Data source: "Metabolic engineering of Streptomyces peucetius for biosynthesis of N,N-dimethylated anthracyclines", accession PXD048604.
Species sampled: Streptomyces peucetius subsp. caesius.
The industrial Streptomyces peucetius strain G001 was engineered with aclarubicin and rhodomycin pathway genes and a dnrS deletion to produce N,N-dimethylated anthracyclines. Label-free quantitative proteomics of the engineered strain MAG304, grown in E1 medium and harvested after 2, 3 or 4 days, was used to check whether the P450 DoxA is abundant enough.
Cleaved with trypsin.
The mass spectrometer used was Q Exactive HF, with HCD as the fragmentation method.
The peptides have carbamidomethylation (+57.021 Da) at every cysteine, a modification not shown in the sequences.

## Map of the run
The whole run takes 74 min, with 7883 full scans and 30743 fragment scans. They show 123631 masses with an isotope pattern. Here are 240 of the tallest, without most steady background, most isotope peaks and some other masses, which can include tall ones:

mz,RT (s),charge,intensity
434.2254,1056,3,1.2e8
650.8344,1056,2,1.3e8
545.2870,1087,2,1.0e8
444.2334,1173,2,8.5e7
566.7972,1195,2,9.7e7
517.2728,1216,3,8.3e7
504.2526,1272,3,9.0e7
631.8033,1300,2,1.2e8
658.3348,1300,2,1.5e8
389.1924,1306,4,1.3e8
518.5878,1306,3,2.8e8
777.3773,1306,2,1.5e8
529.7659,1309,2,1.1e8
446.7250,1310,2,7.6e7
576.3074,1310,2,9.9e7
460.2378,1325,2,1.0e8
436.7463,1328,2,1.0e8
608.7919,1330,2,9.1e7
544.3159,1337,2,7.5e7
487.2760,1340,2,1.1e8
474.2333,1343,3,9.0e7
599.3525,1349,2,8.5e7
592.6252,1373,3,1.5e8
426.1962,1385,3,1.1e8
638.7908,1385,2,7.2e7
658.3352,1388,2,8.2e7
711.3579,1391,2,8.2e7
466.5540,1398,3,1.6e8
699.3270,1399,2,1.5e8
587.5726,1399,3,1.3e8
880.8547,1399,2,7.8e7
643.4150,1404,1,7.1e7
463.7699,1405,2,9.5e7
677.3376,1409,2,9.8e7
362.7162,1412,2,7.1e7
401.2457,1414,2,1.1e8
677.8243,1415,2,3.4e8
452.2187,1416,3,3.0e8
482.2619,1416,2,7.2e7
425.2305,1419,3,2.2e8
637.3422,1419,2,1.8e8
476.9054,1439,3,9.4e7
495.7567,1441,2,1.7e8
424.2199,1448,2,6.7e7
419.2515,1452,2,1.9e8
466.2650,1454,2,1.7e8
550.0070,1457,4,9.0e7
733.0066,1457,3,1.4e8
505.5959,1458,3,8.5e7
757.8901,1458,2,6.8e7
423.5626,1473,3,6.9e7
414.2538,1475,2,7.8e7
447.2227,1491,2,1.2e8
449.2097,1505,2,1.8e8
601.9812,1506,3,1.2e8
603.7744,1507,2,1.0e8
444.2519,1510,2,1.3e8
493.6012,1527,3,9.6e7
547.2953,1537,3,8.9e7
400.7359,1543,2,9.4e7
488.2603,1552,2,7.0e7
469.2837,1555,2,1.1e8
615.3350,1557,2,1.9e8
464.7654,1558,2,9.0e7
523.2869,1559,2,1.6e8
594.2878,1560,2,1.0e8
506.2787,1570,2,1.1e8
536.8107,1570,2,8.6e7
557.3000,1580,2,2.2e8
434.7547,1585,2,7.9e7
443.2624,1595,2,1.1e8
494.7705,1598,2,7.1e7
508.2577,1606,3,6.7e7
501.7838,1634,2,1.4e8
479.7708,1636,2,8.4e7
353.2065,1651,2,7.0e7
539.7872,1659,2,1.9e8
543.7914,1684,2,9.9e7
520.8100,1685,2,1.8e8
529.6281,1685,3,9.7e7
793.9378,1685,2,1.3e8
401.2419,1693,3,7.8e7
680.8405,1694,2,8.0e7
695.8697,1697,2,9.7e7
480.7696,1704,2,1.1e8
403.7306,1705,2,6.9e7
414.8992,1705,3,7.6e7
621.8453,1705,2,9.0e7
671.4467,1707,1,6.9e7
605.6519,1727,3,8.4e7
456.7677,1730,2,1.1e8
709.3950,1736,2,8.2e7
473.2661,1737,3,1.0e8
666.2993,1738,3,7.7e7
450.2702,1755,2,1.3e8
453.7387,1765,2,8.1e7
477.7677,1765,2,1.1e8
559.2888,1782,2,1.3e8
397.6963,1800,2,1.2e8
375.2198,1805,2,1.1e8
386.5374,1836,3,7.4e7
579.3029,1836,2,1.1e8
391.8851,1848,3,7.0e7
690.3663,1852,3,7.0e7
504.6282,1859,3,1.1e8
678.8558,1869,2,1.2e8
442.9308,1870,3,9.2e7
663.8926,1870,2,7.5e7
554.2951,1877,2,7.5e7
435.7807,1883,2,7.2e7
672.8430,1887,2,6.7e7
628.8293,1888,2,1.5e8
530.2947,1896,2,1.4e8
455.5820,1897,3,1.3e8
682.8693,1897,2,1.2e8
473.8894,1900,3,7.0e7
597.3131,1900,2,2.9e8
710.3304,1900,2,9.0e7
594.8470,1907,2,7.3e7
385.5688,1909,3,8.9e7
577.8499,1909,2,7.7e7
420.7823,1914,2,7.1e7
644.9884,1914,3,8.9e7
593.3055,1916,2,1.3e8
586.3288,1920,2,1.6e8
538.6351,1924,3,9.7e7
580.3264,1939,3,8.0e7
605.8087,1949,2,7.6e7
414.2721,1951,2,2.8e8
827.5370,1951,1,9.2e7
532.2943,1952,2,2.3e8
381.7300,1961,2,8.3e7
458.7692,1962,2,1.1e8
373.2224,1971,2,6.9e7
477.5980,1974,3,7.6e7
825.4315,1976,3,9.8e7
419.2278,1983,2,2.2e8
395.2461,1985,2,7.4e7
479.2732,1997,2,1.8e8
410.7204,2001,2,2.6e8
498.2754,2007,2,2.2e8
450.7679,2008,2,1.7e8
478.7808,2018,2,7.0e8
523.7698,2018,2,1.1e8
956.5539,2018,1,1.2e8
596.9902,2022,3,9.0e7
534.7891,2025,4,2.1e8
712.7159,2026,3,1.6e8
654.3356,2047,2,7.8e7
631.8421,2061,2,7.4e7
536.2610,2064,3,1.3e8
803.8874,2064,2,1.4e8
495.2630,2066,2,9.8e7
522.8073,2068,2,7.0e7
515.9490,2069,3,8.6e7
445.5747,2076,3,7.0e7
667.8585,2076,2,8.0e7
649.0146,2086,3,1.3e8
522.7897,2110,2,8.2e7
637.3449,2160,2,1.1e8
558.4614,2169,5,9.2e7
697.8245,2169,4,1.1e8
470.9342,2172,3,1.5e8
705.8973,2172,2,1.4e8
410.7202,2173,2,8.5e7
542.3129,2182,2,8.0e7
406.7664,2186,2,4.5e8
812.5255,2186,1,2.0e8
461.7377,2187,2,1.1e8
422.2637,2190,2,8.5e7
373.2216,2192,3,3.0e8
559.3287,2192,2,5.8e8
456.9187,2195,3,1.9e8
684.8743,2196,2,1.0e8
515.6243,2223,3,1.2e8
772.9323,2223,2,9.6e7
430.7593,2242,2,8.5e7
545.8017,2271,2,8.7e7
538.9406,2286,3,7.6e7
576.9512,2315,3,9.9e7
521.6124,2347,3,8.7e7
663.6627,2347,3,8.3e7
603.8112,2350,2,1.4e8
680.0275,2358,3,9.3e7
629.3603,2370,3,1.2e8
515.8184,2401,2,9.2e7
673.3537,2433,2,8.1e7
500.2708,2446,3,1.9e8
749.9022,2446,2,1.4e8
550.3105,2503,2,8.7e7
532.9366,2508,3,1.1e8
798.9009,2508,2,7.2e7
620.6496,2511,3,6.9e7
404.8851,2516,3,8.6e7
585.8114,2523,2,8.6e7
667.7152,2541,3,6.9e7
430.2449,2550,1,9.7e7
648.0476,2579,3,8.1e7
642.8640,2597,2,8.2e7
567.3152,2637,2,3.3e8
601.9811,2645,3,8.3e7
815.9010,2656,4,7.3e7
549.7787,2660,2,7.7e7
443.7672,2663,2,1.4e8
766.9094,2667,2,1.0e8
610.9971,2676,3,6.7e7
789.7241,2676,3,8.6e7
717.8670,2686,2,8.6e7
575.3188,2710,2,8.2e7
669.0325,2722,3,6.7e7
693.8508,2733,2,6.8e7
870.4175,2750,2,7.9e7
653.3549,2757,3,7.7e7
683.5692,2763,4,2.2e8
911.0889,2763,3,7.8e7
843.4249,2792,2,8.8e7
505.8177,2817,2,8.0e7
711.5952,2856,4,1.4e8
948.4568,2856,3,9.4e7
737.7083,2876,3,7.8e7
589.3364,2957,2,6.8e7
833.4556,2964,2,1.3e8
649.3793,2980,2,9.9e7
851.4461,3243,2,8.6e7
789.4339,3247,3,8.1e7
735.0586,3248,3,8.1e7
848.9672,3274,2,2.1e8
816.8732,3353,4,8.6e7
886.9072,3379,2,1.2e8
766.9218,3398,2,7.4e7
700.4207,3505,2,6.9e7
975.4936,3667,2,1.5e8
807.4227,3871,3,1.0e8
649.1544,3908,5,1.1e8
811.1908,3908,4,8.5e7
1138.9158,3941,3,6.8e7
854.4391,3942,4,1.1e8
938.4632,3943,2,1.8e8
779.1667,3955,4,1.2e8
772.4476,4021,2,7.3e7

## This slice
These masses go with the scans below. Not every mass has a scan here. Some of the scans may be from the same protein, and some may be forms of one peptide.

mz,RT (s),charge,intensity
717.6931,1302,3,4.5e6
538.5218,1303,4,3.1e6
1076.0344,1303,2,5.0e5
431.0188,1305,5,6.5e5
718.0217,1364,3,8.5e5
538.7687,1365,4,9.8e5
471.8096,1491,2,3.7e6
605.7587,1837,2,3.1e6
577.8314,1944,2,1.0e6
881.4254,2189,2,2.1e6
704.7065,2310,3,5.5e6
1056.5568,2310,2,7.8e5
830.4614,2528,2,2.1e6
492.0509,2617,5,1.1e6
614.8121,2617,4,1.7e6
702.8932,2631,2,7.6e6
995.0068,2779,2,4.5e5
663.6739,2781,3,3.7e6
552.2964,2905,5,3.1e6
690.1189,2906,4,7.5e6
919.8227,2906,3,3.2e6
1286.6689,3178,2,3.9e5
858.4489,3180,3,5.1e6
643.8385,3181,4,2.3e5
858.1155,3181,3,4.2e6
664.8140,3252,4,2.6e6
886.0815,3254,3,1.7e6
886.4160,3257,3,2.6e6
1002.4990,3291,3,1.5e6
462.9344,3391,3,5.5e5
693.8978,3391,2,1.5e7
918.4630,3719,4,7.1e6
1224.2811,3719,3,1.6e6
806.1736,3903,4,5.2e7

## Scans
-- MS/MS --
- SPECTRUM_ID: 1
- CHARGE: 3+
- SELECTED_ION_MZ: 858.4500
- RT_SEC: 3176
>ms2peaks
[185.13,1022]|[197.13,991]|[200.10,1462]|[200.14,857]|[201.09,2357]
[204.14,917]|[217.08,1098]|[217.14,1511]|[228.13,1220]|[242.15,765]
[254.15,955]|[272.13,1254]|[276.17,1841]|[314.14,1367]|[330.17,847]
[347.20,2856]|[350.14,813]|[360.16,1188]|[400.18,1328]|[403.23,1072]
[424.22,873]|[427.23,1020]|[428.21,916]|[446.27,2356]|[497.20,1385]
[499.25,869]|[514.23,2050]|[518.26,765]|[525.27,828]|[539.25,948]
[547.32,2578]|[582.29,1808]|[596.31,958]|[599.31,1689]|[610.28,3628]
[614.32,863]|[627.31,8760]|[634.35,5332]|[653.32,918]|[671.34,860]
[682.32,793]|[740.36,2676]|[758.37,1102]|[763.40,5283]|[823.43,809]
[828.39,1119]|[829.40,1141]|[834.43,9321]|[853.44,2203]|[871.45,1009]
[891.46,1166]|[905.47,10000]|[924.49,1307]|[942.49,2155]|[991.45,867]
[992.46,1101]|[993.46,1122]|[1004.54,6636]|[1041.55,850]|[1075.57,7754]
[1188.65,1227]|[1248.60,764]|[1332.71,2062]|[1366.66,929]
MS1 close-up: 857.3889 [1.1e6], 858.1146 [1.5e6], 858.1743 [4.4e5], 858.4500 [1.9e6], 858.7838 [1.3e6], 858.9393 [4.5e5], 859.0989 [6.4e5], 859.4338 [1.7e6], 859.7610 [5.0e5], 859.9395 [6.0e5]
Fragment ions:
mz,ion
185.13,IA internal
197.13,PV internal
200.10,AQ internal
200.14,NI-CO internal
201.09,b(2)+
217.08,ES internal
228.13,NI internal
242.15,AVA internal
254.15,PVG internal
272.13,b(3)+
276.17,y(2)+
314.14,AQN internal
330.17,y(3)-NH3+
347.20,y(3)+
400.18,b(4)+
427.23,AQNI internal
446.27,y(4)+
497.20,b(5)-NH3+
514.23,b(5)+
547.32,y(5)+
599.31,a(6)+
610.28,b(6)-NH3+
627.31,b(6)+
634.35,y(6)+
763.40,y(7)+
823.43,b(8)+
834.43,y(8)+
905.47,y(9)+
1004.54,y(10)+
1075.57,y(11)+
1188.65,y(12)+
1332.71,y(14)+
1366.66,b(15)-H2O+
Ranked matches:
* AEAQNIPVGSTTAGSIAVAAESTVATR as its M+1 isotope: confident

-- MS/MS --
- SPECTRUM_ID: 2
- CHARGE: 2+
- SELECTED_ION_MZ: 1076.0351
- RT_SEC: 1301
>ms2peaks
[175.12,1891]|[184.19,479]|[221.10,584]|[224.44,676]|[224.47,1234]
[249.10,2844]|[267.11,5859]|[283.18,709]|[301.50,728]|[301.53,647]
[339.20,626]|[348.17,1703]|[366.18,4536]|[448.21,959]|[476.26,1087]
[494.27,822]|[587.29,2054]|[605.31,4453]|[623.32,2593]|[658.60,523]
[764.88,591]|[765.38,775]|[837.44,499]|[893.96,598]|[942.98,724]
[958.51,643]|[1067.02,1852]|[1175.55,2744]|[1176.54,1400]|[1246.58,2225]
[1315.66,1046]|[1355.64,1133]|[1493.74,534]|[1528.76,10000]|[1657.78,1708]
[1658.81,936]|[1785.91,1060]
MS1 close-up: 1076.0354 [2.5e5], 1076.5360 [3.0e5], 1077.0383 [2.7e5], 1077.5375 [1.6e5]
Fragment ions:
mz,ion
175.12,y(1)+
249.10,b(2)-H2O+
267.11,b(2)+
283.18,PGK internal
348.17,b(3)-H2O+
366.18,b(3)+
448.21,y(4)+
476.26,b(4)-H2O+
494.27,b(4)+
605.31,b(5)-H2O+
623.32,b(5)+
764.88,y(15)++
765.38,y(15)++ isotope
942.98,y(18)++
958.51,b(9)-H2O+
1067.02,precursor-H2O++
1175.55,y(11)+
1246.58,y(12)+
1528.76,y(15)+
1657.78,y(16)+
1785.91,y(17)+
Ranked matches:
* EHVKEPGKAPLCGNSVGTDR: fairly confident

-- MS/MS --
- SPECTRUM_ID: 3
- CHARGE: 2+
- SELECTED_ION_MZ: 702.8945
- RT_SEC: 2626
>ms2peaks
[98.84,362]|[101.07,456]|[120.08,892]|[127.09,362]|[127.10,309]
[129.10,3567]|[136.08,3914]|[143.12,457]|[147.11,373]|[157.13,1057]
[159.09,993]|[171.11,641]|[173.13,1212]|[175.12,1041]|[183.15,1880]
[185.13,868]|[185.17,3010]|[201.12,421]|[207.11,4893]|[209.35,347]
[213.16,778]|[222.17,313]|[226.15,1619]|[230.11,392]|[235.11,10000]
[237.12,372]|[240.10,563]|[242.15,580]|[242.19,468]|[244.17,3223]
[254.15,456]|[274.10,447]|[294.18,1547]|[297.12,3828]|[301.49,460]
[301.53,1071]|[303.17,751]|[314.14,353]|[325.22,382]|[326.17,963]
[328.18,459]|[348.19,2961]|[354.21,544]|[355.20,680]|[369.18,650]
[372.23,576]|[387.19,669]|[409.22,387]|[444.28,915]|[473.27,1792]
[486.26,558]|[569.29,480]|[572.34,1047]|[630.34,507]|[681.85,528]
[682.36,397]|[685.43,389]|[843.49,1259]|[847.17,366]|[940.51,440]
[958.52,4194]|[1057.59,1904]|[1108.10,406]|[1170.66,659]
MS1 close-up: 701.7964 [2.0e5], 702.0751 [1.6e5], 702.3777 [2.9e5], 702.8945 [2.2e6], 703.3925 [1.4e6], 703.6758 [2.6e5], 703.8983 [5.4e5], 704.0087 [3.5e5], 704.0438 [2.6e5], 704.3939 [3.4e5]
Fragment ions:
mz,ion
101.07,immonium Q
129.10,y(1)-H2O+
136.08,immonium Y
147.11,y(1)+
157.13,AL-CO internal
173.13,VT-CO internal
185.13,AL internal
185.17,LV-CO internal
201.12,VT internal
207.11,a(2)+
213.16,LV internal
226.15,y(2)-H2O+
230.11,TQ internal
235.11,b(2)+
244.17,y(2)+
274.10,DGT internal
328.18,LVD internal
348.19,b(3)+
354.21,y(3)-H2O+
387.19,DGTL internal
473.27,y(4)+
572.34,y(5)+
685.43,y(6)+
843.49,y(8)+
940.51,y(9)-H2O+
958.52,y(9)+
1057.59,y(10)+
1170.66,y(11)+
Ranked matches:
* YALVDGTLVTQPK: confident

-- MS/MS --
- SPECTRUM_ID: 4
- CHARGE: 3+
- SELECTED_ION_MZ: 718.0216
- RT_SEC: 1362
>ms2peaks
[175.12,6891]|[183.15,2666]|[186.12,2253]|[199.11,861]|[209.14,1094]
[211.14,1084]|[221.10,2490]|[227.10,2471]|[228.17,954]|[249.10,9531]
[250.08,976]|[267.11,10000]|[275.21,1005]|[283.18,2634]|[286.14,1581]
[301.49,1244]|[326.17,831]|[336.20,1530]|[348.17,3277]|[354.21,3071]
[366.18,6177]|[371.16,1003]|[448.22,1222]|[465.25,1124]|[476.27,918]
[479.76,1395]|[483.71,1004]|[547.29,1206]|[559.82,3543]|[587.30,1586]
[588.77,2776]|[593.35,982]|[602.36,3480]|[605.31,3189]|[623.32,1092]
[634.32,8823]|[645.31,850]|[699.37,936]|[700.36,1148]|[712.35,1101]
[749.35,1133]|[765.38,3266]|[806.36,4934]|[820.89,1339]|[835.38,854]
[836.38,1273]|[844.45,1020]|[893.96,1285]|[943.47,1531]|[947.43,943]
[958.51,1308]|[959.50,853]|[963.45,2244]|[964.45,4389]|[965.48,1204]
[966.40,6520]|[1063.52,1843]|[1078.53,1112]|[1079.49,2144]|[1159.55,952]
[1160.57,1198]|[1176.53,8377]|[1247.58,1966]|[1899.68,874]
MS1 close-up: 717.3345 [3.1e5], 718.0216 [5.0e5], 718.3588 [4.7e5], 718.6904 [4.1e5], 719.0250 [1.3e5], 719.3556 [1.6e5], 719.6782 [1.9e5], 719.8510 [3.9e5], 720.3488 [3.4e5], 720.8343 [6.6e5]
Relative to scan 2, this peptide measures about 0.99 Da heavier. Shared peaks include that scan's b(2)+, b(3)+, b(5)+, y(1)+ and y(4)+. Moved by the same mass, divided by the ion's charge: scan 2's y(11)+ to 1176.53, y(12)+ to 1247.58, y(15)++ to 765.38, y(18)++ to 943.47.
Fragment ions:
mz,ion
175.12,y(1)+
183.15,PL-CO internal
186.12,GK internal
199.11,EP-CO internal
211.14,PL internal
227.10,EP internal
228.17,VK internal
249.10,b(2)-H2O+
267.11,b(2)+
283.18,PGK internal
348.17,b(3)-H2O+
354.21,PGKA internal
366.18,b(3)+
448.22,y(4)+
476.27,b(4)-H2O+
479.76,b(9)-H2O++
483.71,y(9)++
547.29,y(5)+
588.77,y(11)++
605.31,b(5)-H2O+
623.32,b(5)+
634.32,y(6)+
712.35,precursor-NH3+++
749.35,y(7)+
765.38,y(15)++
806.36,y(8)+
820.89,y(16)-H2O++
893.96,y(17)++
943.47,y(18)++
958.51,b(9)-H2O+
959.50,b(9)-NH3+
966.40,y(9)+
1079.49,y(10)+
1176.53,y(11)+
1247.58,y(12)+
Ranked matches:
* EHVKEPGKAPLCGN[Deamidated]SVGTDR: confident

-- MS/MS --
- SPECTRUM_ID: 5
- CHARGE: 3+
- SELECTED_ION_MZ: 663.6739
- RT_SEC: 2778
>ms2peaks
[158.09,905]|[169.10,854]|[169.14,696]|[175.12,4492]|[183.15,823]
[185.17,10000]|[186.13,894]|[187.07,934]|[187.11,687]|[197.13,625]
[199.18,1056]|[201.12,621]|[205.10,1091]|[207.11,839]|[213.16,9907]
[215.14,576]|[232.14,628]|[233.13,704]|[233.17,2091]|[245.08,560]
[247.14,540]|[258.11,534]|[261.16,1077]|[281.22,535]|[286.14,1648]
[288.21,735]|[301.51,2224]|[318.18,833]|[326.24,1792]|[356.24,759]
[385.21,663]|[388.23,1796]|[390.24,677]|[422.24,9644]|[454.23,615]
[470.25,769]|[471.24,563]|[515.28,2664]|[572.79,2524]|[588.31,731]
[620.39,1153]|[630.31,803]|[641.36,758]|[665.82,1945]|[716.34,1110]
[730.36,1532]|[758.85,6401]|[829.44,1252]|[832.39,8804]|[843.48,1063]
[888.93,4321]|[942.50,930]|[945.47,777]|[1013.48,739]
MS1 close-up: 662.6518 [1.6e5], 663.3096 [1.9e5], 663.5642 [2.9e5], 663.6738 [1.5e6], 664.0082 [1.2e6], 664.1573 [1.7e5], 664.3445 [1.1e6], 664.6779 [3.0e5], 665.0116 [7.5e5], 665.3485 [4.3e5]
Fragment ions:
mz,ion
158.09,y(1)-NH3+
175.12,y(1)+
185.17,a(2)+
187.07,GE internal
205.10,FG internal
213.16,b(2)+
233.17,LF-CO internal
258.11,GEA internal
261.16,LF internal
286.14,ADV internal
318.18,LFG internal
326.24,b(3)+
388.23,y(3)+
422.24,y(7)++
471.24,y(8)-NH3++
515.28,y(9)++
572.79,y(10)++
588.31,y(5)+
630.31,y(11)++
641.36,b(6)-H2O+
665.82,y(12)++
758.85,y(14)++
832.39,y(15)++
843.48,y(7)+
888.93,y(16)++
945.47,y(17)++
Ranked matches:
* VLLFGEADDADVRAENVR: confident

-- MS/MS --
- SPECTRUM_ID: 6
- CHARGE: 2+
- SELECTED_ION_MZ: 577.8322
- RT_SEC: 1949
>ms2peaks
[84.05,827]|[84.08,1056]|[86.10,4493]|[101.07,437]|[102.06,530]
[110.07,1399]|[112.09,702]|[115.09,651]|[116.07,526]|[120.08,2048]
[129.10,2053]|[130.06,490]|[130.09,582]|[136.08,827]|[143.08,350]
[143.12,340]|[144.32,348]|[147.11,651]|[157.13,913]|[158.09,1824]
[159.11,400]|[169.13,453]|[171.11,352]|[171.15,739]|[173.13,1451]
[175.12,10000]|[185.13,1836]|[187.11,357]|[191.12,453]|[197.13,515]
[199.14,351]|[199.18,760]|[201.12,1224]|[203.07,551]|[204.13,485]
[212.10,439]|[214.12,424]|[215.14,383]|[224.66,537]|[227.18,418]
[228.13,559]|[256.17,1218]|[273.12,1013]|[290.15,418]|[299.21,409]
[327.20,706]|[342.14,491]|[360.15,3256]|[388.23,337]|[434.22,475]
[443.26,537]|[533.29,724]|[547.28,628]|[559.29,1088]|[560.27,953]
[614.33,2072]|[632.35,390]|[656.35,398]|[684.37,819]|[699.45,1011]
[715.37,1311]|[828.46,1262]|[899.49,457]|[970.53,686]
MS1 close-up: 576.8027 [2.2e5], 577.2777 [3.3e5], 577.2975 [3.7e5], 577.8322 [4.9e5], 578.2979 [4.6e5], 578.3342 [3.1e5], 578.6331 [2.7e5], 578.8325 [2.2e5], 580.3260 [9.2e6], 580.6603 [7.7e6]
Fragment ions:
mz,ion
84.05,immonium E-H2O
86.10,immonium L/I
102.06,immonium E
112.09,immonium R-NH3
115.09,AA-CO internal
143.08,AA internal
157.13,a(2)+
158.09,y(1)-NH3+
175.12,y(1)+
185.13,b(2)+
197.13,LT-H2O internal
214.12,AAA internal
215.14,LT internal
256.17,b(3)+
299.21,a(4)+
327.20,b(4)+
388.23,y(4)+
614.33,y(6)+
715.37,y(7)+
828.46,y(8)+
899.49,y(9)+
970.53,y(10)+
Ranked matches:
* IAAALTPEAAAR: confident

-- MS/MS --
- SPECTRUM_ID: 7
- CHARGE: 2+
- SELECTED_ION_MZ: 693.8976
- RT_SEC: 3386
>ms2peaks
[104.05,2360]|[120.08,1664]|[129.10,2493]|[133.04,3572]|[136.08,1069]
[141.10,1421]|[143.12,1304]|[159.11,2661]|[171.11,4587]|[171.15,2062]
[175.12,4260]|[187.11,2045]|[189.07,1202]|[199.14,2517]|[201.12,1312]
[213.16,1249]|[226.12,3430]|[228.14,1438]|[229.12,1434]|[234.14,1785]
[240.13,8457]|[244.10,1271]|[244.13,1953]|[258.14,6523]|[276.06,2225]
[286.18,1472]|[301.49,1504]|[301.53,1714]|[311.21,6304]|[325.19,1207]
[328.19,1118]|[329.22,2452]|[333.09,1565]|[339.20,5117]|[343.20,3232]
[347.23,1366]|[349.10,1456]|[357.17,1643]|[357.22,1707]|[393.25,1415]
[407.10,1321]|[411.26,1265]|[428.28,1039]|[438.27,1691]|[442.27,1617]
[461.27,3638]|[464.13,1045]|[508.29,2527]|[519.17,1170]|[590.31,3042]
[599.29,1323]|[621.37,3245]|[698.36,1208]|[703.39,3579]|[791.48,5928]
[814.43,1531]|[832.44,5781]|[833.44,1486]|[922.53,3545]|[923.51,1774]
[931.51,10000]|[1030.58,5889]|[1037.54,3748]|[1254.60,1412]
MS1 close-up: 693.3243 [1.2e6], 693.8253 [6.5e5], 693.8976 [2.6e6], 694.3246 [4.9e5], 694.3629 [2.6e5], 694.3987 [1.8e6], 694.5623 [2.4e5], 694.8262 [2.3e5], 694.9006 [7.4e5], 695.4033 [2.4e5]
Fragment ions:
mz,ion
129.10,y(1)-H2O+
143.12,a(2)+
159.11,SV-CO internal
171.11,b(2)+
171.15,VV-CO internal
187.11,SV internal
199.14,VV internal
201.12,LS internal
226.12,GSV-H2O internal
228.14,NL internal
229.12,VE internal
234.14,y(2)+
240.13,b(3)-H2O+
244.10,EN internal
244.13,GSV internal
258.14,b(3)+
286.18,SVV internal
328.19,VVE internal
329.22,y(3)-H2O+
339.20,b(4)-H2O+
343.20,y(6)-H2O++
347.23,y(3)+
357.22,b(4)+
438.27,b(5)-H2O+
461.27,y(4)+
590.31,y(5)+
703.39,y(6)+
814.43,y(7)-H2O+
832.44,y(7)+
931.51,y(8)+
1030.58,y(9)+
Ranked matches:
* LGSVVVEIENLSK: confident
Probable second peptide in the scan: MGCDMVALSFVR (2+), giving y(1)+ 175.12, b(2)+ 189.07, b(3)+ 349.10, b(4)+ 464.13, y(4)+ 508.29, y(5)+ 621.37, y(7)+ 791.48, y(9)+ 1037.54, y(11)+ 1254.60

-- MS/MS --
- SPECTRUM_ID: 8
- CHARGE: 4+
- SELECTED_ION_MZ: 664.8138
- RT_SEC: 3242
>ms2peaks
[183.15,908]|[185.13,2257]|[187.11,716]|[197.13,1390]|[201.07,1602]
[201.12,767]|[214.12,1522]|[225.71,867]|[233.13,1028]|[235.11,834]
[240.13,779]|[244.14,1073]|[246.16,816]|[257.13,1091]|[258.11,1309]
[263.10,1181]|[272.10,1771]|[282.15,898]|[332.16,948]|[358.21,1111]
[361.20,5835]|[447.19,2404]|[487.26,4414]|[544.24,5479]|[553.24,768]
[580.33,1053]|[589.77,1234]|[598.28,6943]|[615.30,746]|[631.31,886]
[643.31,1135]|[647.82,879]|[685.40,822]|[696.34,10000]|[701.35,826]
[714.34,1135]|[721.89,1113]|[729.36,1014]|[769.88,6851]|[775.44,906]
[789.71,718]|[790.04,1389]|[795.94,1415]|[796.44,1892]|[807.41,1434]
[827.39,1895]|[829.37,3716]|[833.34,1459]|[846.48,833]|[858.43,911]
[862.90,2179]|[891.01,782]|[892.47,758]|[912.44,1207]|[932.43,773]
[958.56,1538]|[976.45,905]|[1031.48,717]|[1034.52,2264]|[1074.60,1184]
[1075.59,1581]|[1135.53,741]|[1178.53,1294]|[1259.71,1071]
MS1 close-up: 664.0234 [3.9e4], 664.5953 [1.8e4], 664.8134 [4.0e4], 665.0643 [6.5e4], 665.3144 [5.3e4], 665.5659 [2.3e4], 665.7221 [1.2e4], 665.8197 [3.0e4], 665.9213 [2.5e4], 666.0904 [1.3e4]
Fragment ions:
mz,ion
197.13,PV internal
201.07,b(2)-H2O+
235.11,SF internal
263.10,FD internal
272.10,b(3)-H2O+
282.15,PPS internal
332.16,PSF internal
361.20,y(2)+
447.19,PSFD internal
544.24,PPSFD internal
553.24,b(6)-H2O+
589.77,y(9)-NH3++
598.28,y(9)++
643.31,PPSFDV internal
647.82,y(10)++
696.34,y(11)++
769.88,y(12)++
789.71,y(20)+++
827.39,y(13)++
833.34,b(8)+
862.90,y(14)++
912.44,y(15)++
1135.53,y(19)++
1178.53,y(9)-NH3+
Ranked matches:
* MSAPPSFDVADFPVPHGREEEWR: fairly confident

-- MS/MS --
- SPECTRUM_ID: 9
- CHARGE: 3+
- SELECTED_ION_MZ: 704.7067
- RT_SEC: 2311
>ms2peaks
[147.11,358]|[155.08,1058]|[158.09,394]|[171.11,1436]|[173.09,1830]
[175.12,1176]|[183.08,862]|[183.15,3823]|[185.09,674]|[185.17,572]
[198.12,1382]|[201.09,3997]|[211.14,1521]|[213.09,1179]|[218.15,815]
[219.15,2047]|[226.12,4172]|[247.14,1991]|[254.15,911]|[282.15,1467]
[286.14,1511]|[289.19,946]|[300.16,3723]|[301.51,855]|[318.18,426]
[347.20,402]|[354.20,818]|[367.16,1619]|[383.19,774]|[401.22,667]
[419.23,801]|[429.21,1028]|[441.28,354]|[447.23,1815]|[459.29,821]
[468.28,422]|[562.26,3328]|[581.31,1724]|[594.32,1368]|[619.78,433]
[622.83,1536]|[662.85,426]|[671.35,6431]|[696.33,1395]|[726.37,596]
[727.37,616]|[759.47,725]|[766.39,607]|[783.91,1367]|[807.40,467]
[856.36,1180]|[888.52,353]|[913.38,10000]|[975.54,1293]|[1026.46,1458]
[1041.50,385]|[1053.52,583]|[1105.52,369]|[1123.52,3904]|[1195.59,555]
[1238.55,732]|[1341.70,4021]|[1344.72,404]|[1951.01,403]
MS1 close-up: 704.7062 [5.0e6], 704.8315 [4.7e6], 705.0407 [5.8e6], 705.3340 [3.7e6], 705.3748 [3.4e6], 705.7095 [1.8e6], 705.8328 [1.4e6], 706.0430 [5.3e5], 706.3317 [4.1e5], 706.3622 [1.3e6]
Fragment ions:
mz,ion
147.11,y(1)+
173.09,a(2)+
183.08,b(2)-H2O+
201.09,b(2)+
218.15,y(2)+
282.15,b(3)-H2O+
289.19,y(3)+
300.16,b(3)+
318.18,AVF internal
367.16,PGPD internal
419.23,a(4)+
429.21,b(4)-H2O+
447.23,b(4)+
459.29,y(5)+
594.32,y(12)++
622.83,y(13)++
662.85,y(14)-NH3++
671.35,y(14)++
726.37,y(15)-H2O++
759.47,y(8)+
783.91,y(16)++
888.52,y(9)+
975.54,y(10)+
1341.70,y(14)+
Ranked matches:
* EAVFVPQPGPDSETAKGIAAK: confident
Probable second peptide in the scan: VADPIGCDSFTAR (2+), giving b(2)+ 171.11, y(1)+ 175.12, b(3)+ 286.14, y(3)+ 347.20, b(4)+ 383.19, y(5)+ 581.31, y(6)+ 696.33, y(7)+ 856.36, y(8)+ 913.38, y(9)+ 1026.46, y(10)+ 1123.52, y(11)+ 1238.55

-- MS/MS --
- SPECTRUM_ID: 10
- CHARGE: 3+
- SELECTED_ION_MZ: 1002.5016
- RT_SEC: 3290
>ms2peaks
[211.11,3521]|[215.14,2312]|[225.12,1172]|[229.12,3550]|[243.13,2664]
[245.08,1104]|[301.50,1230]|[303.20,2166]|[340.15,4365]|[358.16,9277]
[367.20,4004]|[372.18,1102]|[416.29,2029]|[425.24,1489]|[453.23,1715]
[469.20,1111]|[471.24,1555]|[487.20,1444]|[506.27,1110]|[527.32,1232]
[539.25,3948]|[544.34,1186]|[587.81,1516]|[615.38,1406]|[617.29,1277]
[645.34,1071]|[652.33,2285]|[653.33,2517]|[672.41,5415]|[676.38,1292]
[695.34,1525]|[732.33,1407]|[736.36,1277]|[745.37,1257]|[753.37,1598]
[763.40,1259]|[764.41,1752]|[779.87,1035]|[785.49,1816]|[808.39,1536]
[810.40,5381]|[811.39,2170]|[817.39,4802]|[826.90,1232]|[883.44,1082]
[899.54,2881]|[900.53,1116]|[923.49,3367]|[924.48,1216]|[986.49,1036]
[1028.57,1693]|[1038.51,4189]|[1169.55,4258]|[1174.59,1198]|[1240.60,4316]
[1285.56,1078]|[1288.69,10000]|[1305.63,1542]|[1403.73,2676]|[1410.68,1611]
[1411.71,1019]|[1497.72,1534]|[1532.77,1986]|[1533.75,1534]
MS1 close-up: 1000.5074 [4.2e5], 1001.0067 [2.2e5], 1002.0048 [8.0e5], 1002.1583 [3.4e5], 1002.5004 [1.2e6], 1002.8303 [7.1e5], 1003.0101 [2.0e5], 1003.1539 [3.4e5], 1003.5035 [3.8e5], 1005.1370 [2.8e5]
Fragment ions:
mz,ion
367.20,y(3)+
372.18,HPH internal
453.23,y(9)-H2O++
506.27,b(10)++
539.25,y(5)+
587.81,b(11)++
652.33,y(6)+
653.33,b(12)++
676.38,b(7)+
736.36,y(7)-NH3+
745.37,b(14)-H2O++
753.37,y(7)+
810.40,y(8)+
817.39,b(16)-H2O++
923.49,y(9)+
1038.51,y(10)+
1169.55,y(11)+
1174.59,b(11)+
1240.60,y(12)+
1305.63,b(12)+
1410.68,y(14)+
1497.72,y(15)+
Ranked matches:
* AVLGPTHPHTYMTTSGLAMDLGTLGDYGK as its M+1 isotope: fairly confident

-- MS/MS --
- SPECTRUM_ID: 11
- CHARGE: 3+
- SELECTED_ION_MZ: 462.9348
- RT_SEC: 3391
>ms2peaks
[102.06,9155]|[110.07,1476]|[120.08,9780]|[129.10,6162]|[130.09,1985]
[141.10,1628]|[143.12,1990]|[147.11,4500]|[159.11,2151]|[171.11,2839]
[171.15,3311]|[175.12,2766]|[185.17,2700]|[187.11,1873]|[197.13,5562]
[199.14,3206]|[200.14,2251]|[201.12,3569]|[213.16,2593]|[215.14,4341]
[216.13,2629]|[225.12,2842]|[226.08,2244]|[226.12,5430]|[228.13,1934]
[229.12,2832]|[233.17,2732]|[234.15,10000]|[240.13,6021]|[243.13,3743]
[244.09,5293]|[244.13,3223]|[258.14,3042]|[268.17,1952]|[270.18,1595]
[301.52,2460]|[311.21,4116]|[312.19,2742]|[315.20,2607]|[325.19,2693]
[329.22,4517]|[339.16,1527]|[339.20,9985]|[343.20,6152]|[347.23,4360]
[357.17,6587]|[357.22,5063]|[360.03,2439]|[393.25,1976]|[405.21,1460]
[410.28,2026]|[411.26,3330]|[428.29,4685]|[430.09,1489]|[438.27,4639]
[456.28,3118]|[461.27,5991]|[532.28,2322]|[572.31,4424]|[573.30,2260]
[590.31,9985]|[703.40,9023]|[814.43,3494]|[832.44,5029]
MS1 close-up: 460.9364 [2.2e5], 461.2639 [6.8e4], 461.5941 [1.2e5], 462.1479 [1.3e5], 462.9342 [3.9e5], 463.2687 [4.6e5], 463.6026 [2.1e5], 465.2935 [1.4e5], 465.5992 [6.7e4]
Same neutral mass as scan 7, in a different charge state and at about the same time. Recurring here: scan 7's b(2)+, b(3)+, y(2)+, y(3)+, y(4)+, y(5)+, y(6)+ and y(7)+.
Fragment ions:
mz,ion
102.06,immonium E
129.10,y(1)-H2O+
130.09,y(1)-NH3+
143.12,a(2)+
147.11,y(1)+
159.11,SV-CO internal
171.11,b(2)+
171.15,VV-CO internal
187.11,SV internal
199.14,VV internal
200.14,NL-CO internal
201.12,LS internal
215.14,EI-CO internal
216.13,y(2)-H2O+
225.12,EI-H2O internal
226.08,EN-H2O internal
226.12,GSV-H2O internal
228.13,NL internal
229.12,VE internal
234.15,y(2)+
240.13,b(3)-H2O+
243.13,EI internal
244.09,EN internal
244.13,GSV internal
258.14,b(3)+
329.22,y(3)-H2O+
339.20,b(4)-H2O+
343.20,y(6)-H2O++
347.23,y(3)+
428.29,a(5)+
438.27,b(5)-H2O+
456.28,b(5)+
461.27,y(4)+
572.31,y(5)-H2O+
590.31,y(5)+
703.40,y(6)+
814.43,y(7)-H2O+
832.44,y(7)+
Ranked matches:
* LGSVVVEIENLSK: confident

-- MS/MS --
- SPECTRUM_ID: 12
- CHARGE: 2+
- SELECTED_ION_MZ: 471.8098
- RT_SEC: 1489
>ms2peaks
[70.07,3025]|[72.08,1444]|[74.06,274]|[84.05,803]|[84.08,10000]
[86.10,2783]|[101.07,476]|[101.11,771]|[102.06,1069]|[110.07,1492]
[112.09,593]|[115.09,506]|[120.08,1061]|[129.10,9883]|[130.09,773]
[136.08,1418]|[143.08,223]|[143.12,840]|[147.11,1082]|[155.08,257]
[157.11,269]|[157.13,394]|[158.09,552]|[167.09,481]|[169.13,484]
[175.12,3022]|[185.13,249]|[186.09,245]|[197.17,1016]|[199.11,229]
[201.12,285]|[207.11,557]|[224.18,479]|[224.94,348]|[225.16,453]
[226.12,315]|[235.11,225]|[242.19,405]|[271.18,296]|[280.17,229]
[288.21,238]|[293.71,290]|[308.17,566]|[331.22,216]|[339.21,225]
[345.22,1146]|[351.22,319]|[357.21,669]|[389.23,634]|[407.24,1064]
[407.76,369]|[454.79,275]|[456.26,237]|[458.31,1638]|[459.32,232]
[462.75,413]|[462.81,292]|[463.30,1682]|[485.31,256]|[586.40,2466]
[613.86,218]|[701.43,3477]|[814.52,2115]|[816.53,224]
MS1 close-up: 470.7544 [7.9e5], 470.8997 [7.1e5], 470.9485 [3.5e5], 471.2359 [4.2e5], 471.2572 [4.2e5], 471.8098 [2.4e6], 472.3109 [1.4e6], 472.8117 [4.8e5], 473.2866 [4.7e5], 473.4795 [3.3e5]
Fragment ions:
mz,ion
84.08,immonium K-NH3
86.10,immonium L/I
101.11,a(1)+
112.09,immonium R-NH3
157.11,y(1)-H2O+
158.09,y(1)-NH3+
175.12,y(1)+
224.18,b(2)-H2O+
225.16,b(2)-NH3+
242.19,b(2)+
271.18,y(2)-NH3+
288.21,y(2)+
293.71,y(5)++
339.21,b(3)-H2O+
345.22,y(3)+
351.22,y(6)++
357.21,b(3)+
407.76,y(7)++
458.31,y(4)+
462.81,precursor-H2O++
463.30,precursor-NH3++
485.31,b(4)+
586.40,y(5)+
701.43,y(6)+
814.52,y(7)+
Ranked matches:
* KLDKLGLR: confident

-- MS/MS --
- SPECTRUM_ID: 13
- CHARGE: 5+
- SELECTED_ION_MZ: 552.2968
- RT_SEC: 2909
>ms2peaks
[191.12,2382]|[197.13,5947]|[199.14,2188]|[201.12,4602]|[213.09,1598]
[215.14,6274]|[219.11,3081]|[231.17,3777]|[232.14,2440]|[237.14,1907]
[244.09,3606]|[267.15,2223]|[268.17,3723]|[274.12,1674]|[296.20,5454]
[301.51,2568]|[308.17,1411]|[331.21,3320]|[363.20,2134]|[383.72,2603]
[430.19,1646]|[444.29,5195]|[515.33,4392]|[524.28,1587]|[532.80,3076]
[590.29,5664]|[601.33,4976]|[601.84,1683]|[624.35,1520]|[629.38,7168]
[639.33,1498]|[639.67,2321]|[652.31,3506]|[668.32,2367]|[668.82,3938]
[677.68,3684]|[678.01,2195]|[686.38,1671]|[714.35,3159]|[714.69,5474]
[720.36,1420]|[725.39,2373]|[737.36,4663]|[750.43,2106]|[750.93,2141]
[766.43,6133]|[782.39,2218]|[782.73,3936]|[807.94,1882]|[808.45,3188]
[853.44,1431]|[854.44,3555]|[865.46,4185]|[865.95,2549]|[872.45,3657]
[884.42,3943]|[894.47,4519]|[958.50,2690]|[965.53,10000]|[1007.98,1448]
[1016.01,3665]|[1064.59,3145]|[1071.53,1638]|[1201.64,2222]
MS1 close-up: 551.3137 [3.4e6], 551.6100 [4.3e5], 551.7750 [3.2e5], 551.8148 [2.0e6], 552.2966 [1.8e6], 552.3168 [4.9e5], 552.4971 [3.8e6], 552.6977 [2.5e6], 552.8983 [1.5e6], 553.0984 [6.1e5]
Fragment ions:
mz,ion
197.13,b(2)-H2O+
199.14,VV internal
201.12,TV internal
215.14,b(2)+
232.14,y(2)+
237.14,VH internal
244.09,QD internal
296.20,b(3)-H2O+
308.17,AVH internal
331.21,y(3)+
383.72,y(7)++
430.19,SVQD internal
444.29,y(4)+
515.33,y(5)+
524.28,y(10)-NH3++
532.80,y(10)++
601.33,y(11)++
629.38,y(6)+
639.33,y(17)+++
639.67,y(17)+++ isotope
677.68,y(18)+++
686.38,y(13)++
720.36,y(19)+++
750.43,y(14)++
750.93,y(14)++ isotope
766.43,y(7)+
782.39,y(21)+++
782.73,y(21)+++ isotope
807.94,y(15)++
808.45,y(15)++ isotope
865.46,y(16)++
894.47,y(8)+
958.50,y(17)++
965.53,y(9)+
1016.01,y(18)++
1064.59,y(10)+
1071.53,y(19)-NH3++
1201.64,y(11)+
Ranked matches:
* LTVVSVQDWDDKAVHVAQHNALVGR: confident

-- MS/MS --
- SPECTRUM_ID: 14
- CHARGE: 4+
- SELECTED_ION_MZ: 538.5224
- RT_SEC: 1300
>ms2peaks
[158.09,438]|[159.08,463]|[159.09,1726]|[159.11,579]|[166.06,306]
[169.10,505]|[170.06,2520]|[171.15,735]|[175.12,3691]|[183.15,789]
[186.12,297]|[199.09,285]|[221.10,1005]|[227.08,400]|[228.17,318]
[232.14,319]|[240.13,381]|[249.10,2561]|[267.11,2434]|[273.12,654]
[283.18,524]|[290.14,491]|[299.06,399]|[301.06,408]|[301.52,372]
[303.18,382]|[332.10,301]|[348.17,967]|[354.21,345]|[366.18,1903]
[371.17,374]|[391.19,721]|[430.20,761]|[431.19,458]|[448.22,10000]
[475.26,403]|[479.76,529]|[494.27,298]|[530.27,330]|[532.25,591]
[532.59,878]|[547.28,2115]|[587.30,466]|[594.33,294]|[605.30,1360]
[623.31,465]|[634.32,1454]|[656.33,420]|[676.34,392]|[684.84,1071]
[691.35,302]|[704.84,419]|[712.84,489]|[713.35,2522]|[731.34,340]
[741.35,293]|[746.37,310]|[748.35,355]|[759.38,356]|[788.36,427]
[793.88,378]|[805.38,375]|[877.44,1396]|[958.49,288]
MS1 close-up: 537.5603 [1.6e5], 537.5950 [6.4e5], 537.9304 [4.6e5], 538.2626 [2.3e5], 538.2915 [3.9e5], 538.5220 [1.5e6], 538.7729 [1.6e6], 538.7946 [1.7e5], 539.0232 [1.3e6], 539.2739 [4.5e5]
Same neutral mass as scan 2, in a different charge state and at about the same time. Recurring here: that scan's b(2)+, b(3)+, b(4)+, b(5)+, y(1)+ and y(4)+.
Fragment ions:
mz,ion
158.09,y(1)-NH3+
159.08,GT internal
169.10,AP internal
175.12,y(1)+
186.12,GK internal
228.17,VK internal
249.10,b(2)-H2O+
267.11,b(2)+
273.12,y(2)-NH3+
283.18,PGK internal
290.14,y(2)+
332.10,CGN internal
348.17,b(3)-H2O+
354.21,PGKA internal
366.18,b(3)+
371.17,PLC internal
391.19,y(3)+
430.20,y(4)-H2O+
431.19,y(4)-NH3+
448.22,y(4)+
479.76,b(9)-H2O++
494.27,b(4)+
547.28,y(5)+
605.30,b(5)-H2O+
623.31,b(5)+
634.32,y(6)+
731.34,y(7)-NH3+
748.35,y(7)+
759.38,b(14)++
788.36,y(8)-NH3+
805.38,y(8)+
Ranked matches:
* EHVKEPGKAPLCGNSVGTDR: confident

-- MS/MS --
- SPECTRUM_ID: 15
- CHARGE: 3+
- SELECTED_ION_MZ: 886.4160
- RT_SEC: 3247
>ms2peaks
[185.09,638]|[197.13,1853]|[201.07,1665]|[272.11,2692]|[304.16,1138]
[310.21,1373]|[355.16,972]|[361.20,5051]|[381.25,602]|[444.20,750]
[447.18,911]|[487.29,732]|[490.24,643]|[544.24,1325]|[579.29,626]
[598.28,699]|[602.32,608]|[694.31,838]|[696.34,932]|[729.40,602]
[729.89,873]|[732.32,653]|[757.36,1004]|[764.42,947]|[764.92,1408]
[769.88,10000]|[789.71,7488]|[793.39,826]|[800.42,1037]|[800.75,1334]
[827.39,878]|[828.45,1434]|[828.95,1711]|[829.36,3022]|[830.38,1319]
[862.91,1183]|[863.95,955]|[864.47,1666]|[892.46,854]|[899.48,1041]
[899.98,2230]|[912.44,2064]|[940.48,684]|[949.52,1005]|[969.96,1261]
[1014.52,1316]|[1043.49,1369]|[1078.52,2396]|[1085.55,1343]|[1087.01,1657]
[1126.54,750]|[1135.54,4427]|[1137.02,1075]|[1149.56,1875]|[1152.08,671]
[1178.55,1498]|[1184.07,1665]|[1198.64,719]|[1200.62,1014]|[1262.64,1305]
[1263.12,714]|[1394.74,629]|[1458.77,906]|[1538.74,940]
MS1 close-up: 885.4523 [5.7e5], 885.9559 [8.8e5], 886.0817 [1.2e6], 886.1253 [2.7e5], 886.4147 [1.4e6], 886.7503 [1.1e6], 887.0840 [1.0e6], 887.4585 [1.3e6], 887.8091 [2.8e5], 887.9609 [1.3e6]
Fragment ions:
mz,ion
185.09,PS internal
197.13,PV internal
201.07,b(2)-H2O+
272.11,b(3)-H2O+
361.20,y(2)+
444.20,y(6)-NH3++
490.24,y(3)+
544.24,REEE internal
598.28,y(9)++
696.34,y(11)++
769.88,y(12)++
789.71,y(20)+++
827.39,y(13)++
862.91,y(14)++
912.44,y(15)++
969.96,y(16)++
1043.49,y(17)++
1087.01,y(18)++
1126.54,y(19)-H2O++
1135.54,y(19)++
1178.55,y(9)-NH3+
1184.07,y(20)++
1263.12,y(22)++
1538.74,y(12)+
Ranked matches:
* MSAPPSFDVADFPVPHGREEEWR as its M+1 isotope: confident

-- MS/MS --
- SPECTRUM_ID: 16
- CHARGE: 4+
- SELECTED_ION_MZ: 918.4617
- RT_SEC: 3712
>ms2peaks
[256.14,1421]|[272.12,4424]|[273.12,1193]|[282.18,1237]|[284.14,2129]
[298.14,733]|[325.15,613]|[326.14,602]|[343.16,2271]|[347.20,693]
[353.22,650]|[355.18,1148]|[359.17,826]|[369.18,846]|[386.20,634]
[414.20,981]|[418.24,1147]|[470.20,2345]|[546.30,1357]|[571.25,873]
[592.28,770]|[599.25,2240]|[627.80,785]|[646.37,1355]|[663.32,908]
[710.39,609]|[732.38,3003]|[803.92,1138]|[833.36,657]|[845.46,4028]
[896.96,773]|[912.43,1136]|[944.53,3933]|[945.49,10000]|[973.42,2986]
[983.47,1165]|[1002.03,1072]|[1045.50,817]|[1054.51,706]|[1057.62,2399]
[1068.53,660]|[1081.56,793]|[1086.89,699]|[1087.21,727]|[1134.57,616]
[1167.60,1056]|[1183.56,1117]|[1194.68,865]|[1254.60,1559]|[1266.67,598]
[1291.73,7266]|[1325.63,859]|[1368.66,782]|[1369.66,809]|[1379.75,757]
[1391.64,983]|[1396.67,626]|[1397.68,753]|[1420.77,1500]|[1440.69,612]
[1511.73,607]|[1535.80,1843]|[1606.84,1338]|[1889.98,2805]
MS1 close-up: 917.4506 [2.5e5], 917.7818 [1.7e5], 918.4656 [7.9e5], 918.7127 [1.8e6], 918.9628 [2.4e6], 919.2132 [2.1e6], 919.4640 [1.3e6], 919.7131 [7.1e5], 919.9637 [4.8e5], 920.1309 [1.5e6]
Fragment ions:
mz,ion
256.14,PW-CO internal
272.12,b(3)+
273.12,ANS internal
282.18,PLA internal
284.14,PW internal
325.15,b(4)-H2O+
343.16,b(4)+
347.20,y(3)+
353.22,PLAA internal
355.18,PWA internal
386.20,a(5)+
414.20,b(5)+
418.24,y(4)+
470.20,PWAD internal
546.30,y(5)+
592.28,b(12)++
599.25,PWADE internal
627.80,b(13)++
646.37,y(11)++
663.32,b(14)++
732.38,y(6)+
803.92,y(14)++
845.46,y(7)+
896.96,y(15)++
944.53,y(8)+
945.49,y(16)++
973.42,b(10)+
1002.03,y(17)++
1057.62,y(9)+
1068.53,b(22)++
1183.56,b(12)+
1194.68,y(10)+
1254.60,b(13)+
1291.73,y(11)+
1325.63,b(14)+
1368.66,a(15)+
1369.66,a(15)+ isotope
1396.67,b(15)+
1397.68,b(15)+ isotope
1420.77,y(12)+
1535.80,y(13)+
1606.84,y(14)+
1889.98,y(16)+
Ranked matches:
* AAEAADCAGRPLAAANSALPWADEPHLVLWQAATR: confident

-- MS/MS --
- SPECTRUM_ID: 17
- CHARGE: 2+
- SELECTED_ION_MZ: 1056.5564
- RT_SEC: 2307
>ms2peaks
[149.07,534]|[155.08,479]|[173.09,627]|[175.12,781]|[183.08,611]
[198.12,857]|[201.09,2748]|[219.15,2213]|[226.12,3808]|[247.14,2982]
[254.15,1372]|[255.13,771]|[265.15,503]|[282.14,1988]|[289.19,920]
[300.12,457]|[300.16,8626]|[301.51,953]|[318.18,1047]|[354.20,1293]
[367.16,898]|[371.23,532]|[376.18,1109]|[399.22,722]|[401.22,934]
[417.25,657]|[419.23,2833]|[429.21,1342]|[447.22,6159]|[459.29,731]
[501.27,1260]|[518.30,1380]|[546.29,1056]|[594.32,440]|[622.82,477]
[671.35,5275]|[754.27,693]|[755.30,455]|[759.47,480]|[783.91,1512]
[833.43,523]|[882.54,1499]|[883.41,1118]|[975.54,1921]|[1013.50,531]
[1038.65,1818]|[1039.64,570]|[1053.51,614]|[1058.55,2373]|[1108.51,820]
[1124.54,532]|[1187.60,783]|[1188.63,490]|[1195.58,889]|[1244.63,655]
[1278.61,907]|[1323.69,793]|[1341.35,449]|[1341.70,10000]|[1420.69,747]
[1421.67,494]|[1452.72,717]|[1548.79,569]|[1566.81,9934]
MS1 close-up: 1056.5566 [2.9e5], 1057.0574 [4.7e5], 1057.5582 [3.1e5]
The same neutral mass as scan 9, in a different charge state and at about the same time. Recurring here: scan 9's y(5)+, y(8)+, y(10)+, y(12)++, y(13)++, y(14)+, y(14)++ and y(16)++.
Fragment ions:
mz,ion
155.08,PG internal
173.09,a(2)+
183.08,b(2)-H2O+
198.12,PQ-CO internal
201.09,b(2)+
219.15,VF-CO internal
226.12,PQ internal
247.14,VF internal
282.14,b(3)-H2O+
289.19,y(3)+
300.12,PDS internal
300.16,b(3)+
318.18,AVF internal
367.16,PGPD internal
417.25,AVFV internal
419.23,a(4)+
429.21,b(4)-H2O+
447.22,b(4)+
459.29,y(5)+
518.30,a(5)+
546.29,b(5)+
594.32,y(12)++
622.82,y(13)++
671.35,y(14)++
759.47,y(8)+
783.91,y(16)++
833.43,y(17)++
975.54,y(10)+
1187.60,y(12)+
1244.63,y(13)+
1323.69,y(14)-H2O+
1341.70,y(14)+
1452.72,y(15)-NH3+
1548.79,y(16)-H2O+
1566.81,y(16)+
Ranked matches:
* EAVFVPQPGPDSETAKGIAAK: confident

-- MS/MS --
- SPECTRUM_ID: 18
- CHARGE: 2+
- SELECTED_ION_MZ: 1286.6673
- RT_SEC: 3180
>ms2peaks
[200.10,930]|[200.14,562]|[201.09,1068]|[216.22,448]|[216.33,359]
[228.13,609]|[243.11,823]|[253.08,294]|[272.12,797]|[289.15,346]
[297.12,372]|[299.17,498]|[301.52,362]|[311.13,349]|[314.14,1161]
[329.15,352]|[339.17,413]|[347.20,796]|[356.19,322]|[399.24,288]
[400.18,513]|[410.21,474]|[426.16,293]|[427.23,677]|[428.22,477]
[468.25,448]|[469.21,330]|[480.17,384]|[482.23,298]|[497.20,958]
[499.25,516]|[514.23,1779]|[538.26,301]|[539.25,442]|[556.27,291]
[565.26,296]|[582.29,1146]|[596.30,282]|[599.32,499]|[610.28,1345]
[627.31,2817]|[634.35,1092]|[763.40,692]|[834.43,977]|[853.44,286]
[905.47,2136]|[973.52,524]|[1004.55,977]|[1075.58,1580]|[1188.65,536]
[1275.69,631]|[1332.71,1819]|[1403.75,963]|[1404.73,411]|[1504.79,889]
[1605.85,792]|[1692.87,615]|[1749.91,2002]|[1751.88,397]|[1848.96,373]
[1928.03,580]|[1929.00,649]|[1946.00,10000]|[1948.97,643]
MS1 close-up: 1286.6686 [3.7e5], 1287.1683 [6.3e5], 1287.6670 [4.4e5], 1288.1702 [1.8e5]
Fragment ions:
mz,ion
200.10,AQ internal
200.14,NI-CO internal
201.09,b(2)+
228.13,NI internal
243.11,QN internal
272.12,b(3)+
311.13,EAQ-H2O internal
314.14,AQN internal
329.15,EAQ internal
347.20,y(3)+
356.19,QNI internal
400.18,b(4)+
427.23,AQNI internal
497.20,b(5)-NH3+
514.23,b(5)+
599.32,a(6)+
610.28,b(6)-NH3+
627.31,b(6)+
634.35,y(6)+
763.40,y(7)+
834.43,y(8)+
905.47,y(9)+
973.52,y(21)++
1004.55,y(10)+
1075.58,y(11)+
1188.65,y(12)+
1275.69,y(13)+
1332.71,y(14)+
1403.75,y(15)+
1504.79,y(16)+
1605.85,y(17)+
1692.87,y(18)+
1749.91,y(19)+
1848.96,y(20)+
1928.03,y(21)-H2O+
1929.00,y(21)-NH3+
1946.00,y(21)+
Ranked matches:
* AEAQNIPVGSTTAGSIAVAAESTVATR: confident

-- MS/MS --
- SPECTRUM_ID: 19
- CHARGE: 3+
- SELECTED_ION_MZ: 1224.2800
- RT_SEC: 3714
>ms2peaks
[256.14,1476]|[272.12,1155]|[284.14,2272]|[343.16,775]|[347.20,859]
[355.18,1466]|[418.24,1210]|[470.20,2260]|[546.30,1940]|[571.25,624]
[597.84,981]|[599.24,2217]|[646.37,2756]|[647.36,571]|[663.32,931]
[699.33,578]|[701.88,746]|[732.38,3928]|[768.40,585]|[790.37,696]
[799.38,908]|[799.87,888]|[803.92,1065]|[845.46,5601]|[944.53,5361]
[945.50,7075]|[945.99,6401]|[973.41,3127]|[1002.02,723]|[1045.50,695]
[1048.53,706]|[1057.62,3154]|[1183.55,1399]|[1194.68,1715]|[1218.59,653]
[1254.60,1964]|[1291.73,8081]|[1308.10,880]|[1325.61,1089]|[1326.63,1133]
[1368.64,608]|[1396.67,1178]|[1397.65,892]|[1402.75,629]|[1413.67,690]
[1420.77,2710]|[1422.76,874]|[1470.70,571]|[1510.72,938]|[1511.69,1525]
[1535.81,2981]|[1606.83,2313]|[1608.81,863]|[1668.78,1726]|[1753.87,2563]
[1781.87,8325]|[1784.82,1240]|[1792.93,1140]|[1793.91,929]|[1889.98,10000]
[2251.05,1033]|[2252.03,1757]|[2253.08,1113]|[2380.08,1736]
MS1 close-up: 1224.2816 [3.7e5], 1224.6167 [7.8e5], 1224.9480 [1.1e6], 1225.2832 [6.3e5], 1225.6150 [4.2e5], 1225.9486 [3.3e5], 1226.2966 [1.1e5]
The same neutral mass as scan 16, at another charge and at about the same time. Shared peaks include scan 16's y(11)++, y(12)+, y(13)+, y(14)+, y(14)++, y(16)+, y(16)++ and y(17)++.
Fragment ions:
mz,ion
256.14,PW-CO internal
272.12,b(3)+
284.14,PW internal
343.16,b(4)+
347.20,y(3)+
355.18,PWA internal
418.24,y(4)+
470.20,PWAD internal
546.30,y(5)+
597.84,y(10)++
599.24,PWADE internal
646.37,y(11)++
663.32,b(14)++
701.88,y(12)-H2O++
732.38,y(6)+
768.40,y(13)++
790.37,b(17)-H2O++
799.38,b(17)++
803.92,y(14)++
845.46,y(7)+
944.53,y(8)+
945.50,y(16)++
973.41,b(10)+
1002.02,y(17)++
1057.62,y(9)+
1183.55,b(12)+
1194.68,y(10)+
1218.59,precursor-NH3+++
1254.60,b(13)+
1291.73,y(11)+
1325.61,b(14)+
1396.67,b(15)+
1402.75,y(12)-H2O+
1413.67,b(28)++
1420.77,y(12)+
1510.72,b(16)+
1535.81,y(13)+
1606.83,y(14)+
1668.78,b(18)+
1753.87,a(19)+
1781.87,b(19)+
1792.93,y(15)+
1889.98,y(16)+
2251.05,b(23)+
2252.03,b(23)+ isotope
2380.08,b(24)+
Ranked matches:
* AAEAADCAGRPLAAANSALPWADEPHLVLWQAATR: confident

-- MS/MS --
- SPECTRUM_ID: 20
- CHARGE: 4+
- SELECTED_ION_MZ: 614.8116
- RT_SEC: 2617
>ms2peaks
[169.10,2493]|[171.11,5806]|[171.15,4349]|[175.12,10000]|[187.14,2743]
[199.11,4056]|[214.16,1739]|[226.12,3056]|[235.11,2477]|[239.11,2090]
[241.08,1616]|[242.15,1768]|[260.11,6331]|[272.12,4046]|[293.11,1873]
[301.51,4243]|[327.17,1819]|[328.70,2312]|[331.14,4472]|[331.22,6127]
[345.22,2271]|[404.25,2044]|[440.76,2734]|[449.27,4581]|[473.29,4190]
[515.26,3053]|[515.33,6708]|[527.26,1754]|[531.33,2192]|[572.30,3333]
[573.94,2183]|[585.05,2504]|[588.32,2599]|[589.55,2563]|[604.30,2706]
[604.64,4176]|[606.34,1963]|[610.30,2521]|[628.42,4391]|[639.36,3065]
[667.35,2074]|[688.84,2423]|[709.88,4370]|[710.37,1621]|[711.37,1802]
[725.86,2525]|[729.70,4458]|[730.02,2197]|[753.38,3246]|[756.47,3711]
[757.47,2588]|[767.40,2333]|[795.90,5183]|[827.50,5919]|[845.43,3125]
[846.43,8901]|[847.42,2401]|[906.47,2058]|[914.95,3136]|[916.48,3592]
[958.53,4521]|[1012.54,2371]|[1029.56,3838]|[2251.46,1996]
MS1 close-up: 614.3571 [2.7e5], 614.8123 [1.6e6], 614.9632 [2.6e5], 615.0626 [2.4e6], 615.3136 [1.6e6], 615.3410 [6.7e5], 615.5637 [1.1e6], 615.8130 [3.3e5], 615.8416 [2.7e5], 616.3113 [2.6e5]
Fragment ions:
mz,ion
171.11,a(2)+
175.12,y(1)+
199.11,b(2)+
226.12,PAG internal
242.15,a(3)+
260.11,AGM internal
327.17,b(4)+
328.70,y(5)++
331.14,AGMA internal
331.22,y(2)+
440.76,y(7)-NH3++
449.27,y(7)++
527.26,PAGMAV internal
572.30,y(9)++
589.55,y(21)++++
610.30,y(15)+++
639.36,y(5)-NH3+
709.88,y(11)++
729.70,y(19)+++
753.38,y(20)+++
767.40,y(12)++
795.90,y(13)++
846.43,y(14)++
914.95,y(15)++
1012.54,y(8)+
Ranked matches:
* TPAGMAVHTGDFKMDQLPLDRR: confident

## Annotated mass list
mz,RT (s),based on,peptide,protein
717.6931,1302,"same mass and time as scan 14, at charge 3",EHVKEPGKAPLCGNSVGTDR,orn
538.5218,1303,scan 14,EHVKEPGKAPLCGNSVGTDR,orn
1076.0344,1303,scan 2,EHVKEPGKAPLCGNSVGTDR,orn
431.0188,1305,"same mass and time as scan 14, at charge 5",EHVKEPGKAPLCGNSVGTDR,orn
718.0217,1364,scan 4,EHVKEPGKAPLCGN[Deamidated]SVGTDR,orn
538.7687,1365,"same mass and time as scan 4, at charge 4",EHVKEPGKAPLCGN[Deamidated]SVGTDR,orn
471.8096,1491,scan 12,KLDKLGLR,-
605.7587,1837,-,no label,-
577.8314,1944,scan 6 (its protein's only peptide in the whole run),IAAALTPEAAAR,Glycosyltransferase family 4 protein (A0ABY6I6S5) (rests on one peptide)
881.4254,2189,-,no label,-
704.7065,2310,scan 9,EAVFVPQPGPDSETAKGIAAK,orn
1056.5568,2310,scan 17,EAVFVPQPGPDSETAKGIAAK,orn
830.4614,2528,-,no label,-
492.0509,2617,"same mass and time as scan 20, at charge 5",TPAGMAVHTGDFKMDQLPLDRR,-
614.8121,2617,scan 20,TPAGMAVHTGDFKMDQLPLDRR,-
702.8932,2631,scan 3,YALVDGTLVTQPK,-
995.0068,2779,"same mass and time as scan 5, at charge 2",VLLFGEADDADVRAENVR,-
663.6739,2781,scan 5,VLLFGEADDADVRAENVR,-
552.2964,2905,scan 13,LTVVSVQDWDDKAVHVAQHNALVGR,sufD
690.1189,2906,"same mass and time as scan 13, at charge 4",LTVVSVQDWDDKAVHVAQHNALVGR,sufD
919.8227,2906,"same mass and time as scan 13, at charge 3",LTVVSVQDWDDKAVHVAQHNALVGR,sufD
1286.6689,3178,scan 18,AEAQNIPVGSTTAGSIAVAAESTVATR,sufD
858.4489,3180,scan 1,AEAQNIPVGSTTAGSIAVAAESTVATR as its M+1 isotope,sufD
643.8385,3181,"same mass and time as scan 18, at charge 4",AEAQNIPVGSTTAGSIAVAAESTVATR,sufD
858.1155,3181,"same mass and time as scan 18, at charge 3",AEAQNIPVGSTTAGSIAVAAESTVATR,sufD
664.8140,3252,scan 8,MSAPPSFDVADFPVPHGREEEWR,sufD
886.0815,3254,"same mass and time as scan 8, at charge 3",MSAPPSFDVADFPVPHGREEEWR,sufD
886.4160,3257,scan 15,MSAPPSFDVADFPVPHGREEEWR as its M+1 isotope,sufD
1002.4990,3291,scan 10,AVLGPTHPHTYMTTSGLAMDLGTLGDYGK as its M+1 isotope,-
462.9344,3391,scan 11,LGSVVVEIENLSK,-
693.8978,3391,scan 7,LGSVVVEIENLSK,-
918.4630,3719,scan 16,AAEAADCAGRPLAAANSALPWADEPHLVLWQAATR,-
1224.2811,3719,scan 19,AAEAADCAGRPLAAANSALPWADEPHLVLWQAATR,-
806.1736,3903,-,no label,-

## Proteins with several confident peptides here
- Scans 1, 8, 13, 15 and 18: 3 peptides of Fe-S cluster assembly protein SufD (sufD, A0ABY6I6X3). These scans cover residues 2-51 and 182-206 of its 398 residues.
- Scans 2, 4, 9, 14 and 17: 2 peptides of Oligoribonuclease (orn, A0ABY6I8E4). These scans cover residues 91-110 and 174-194 of its 200 residues.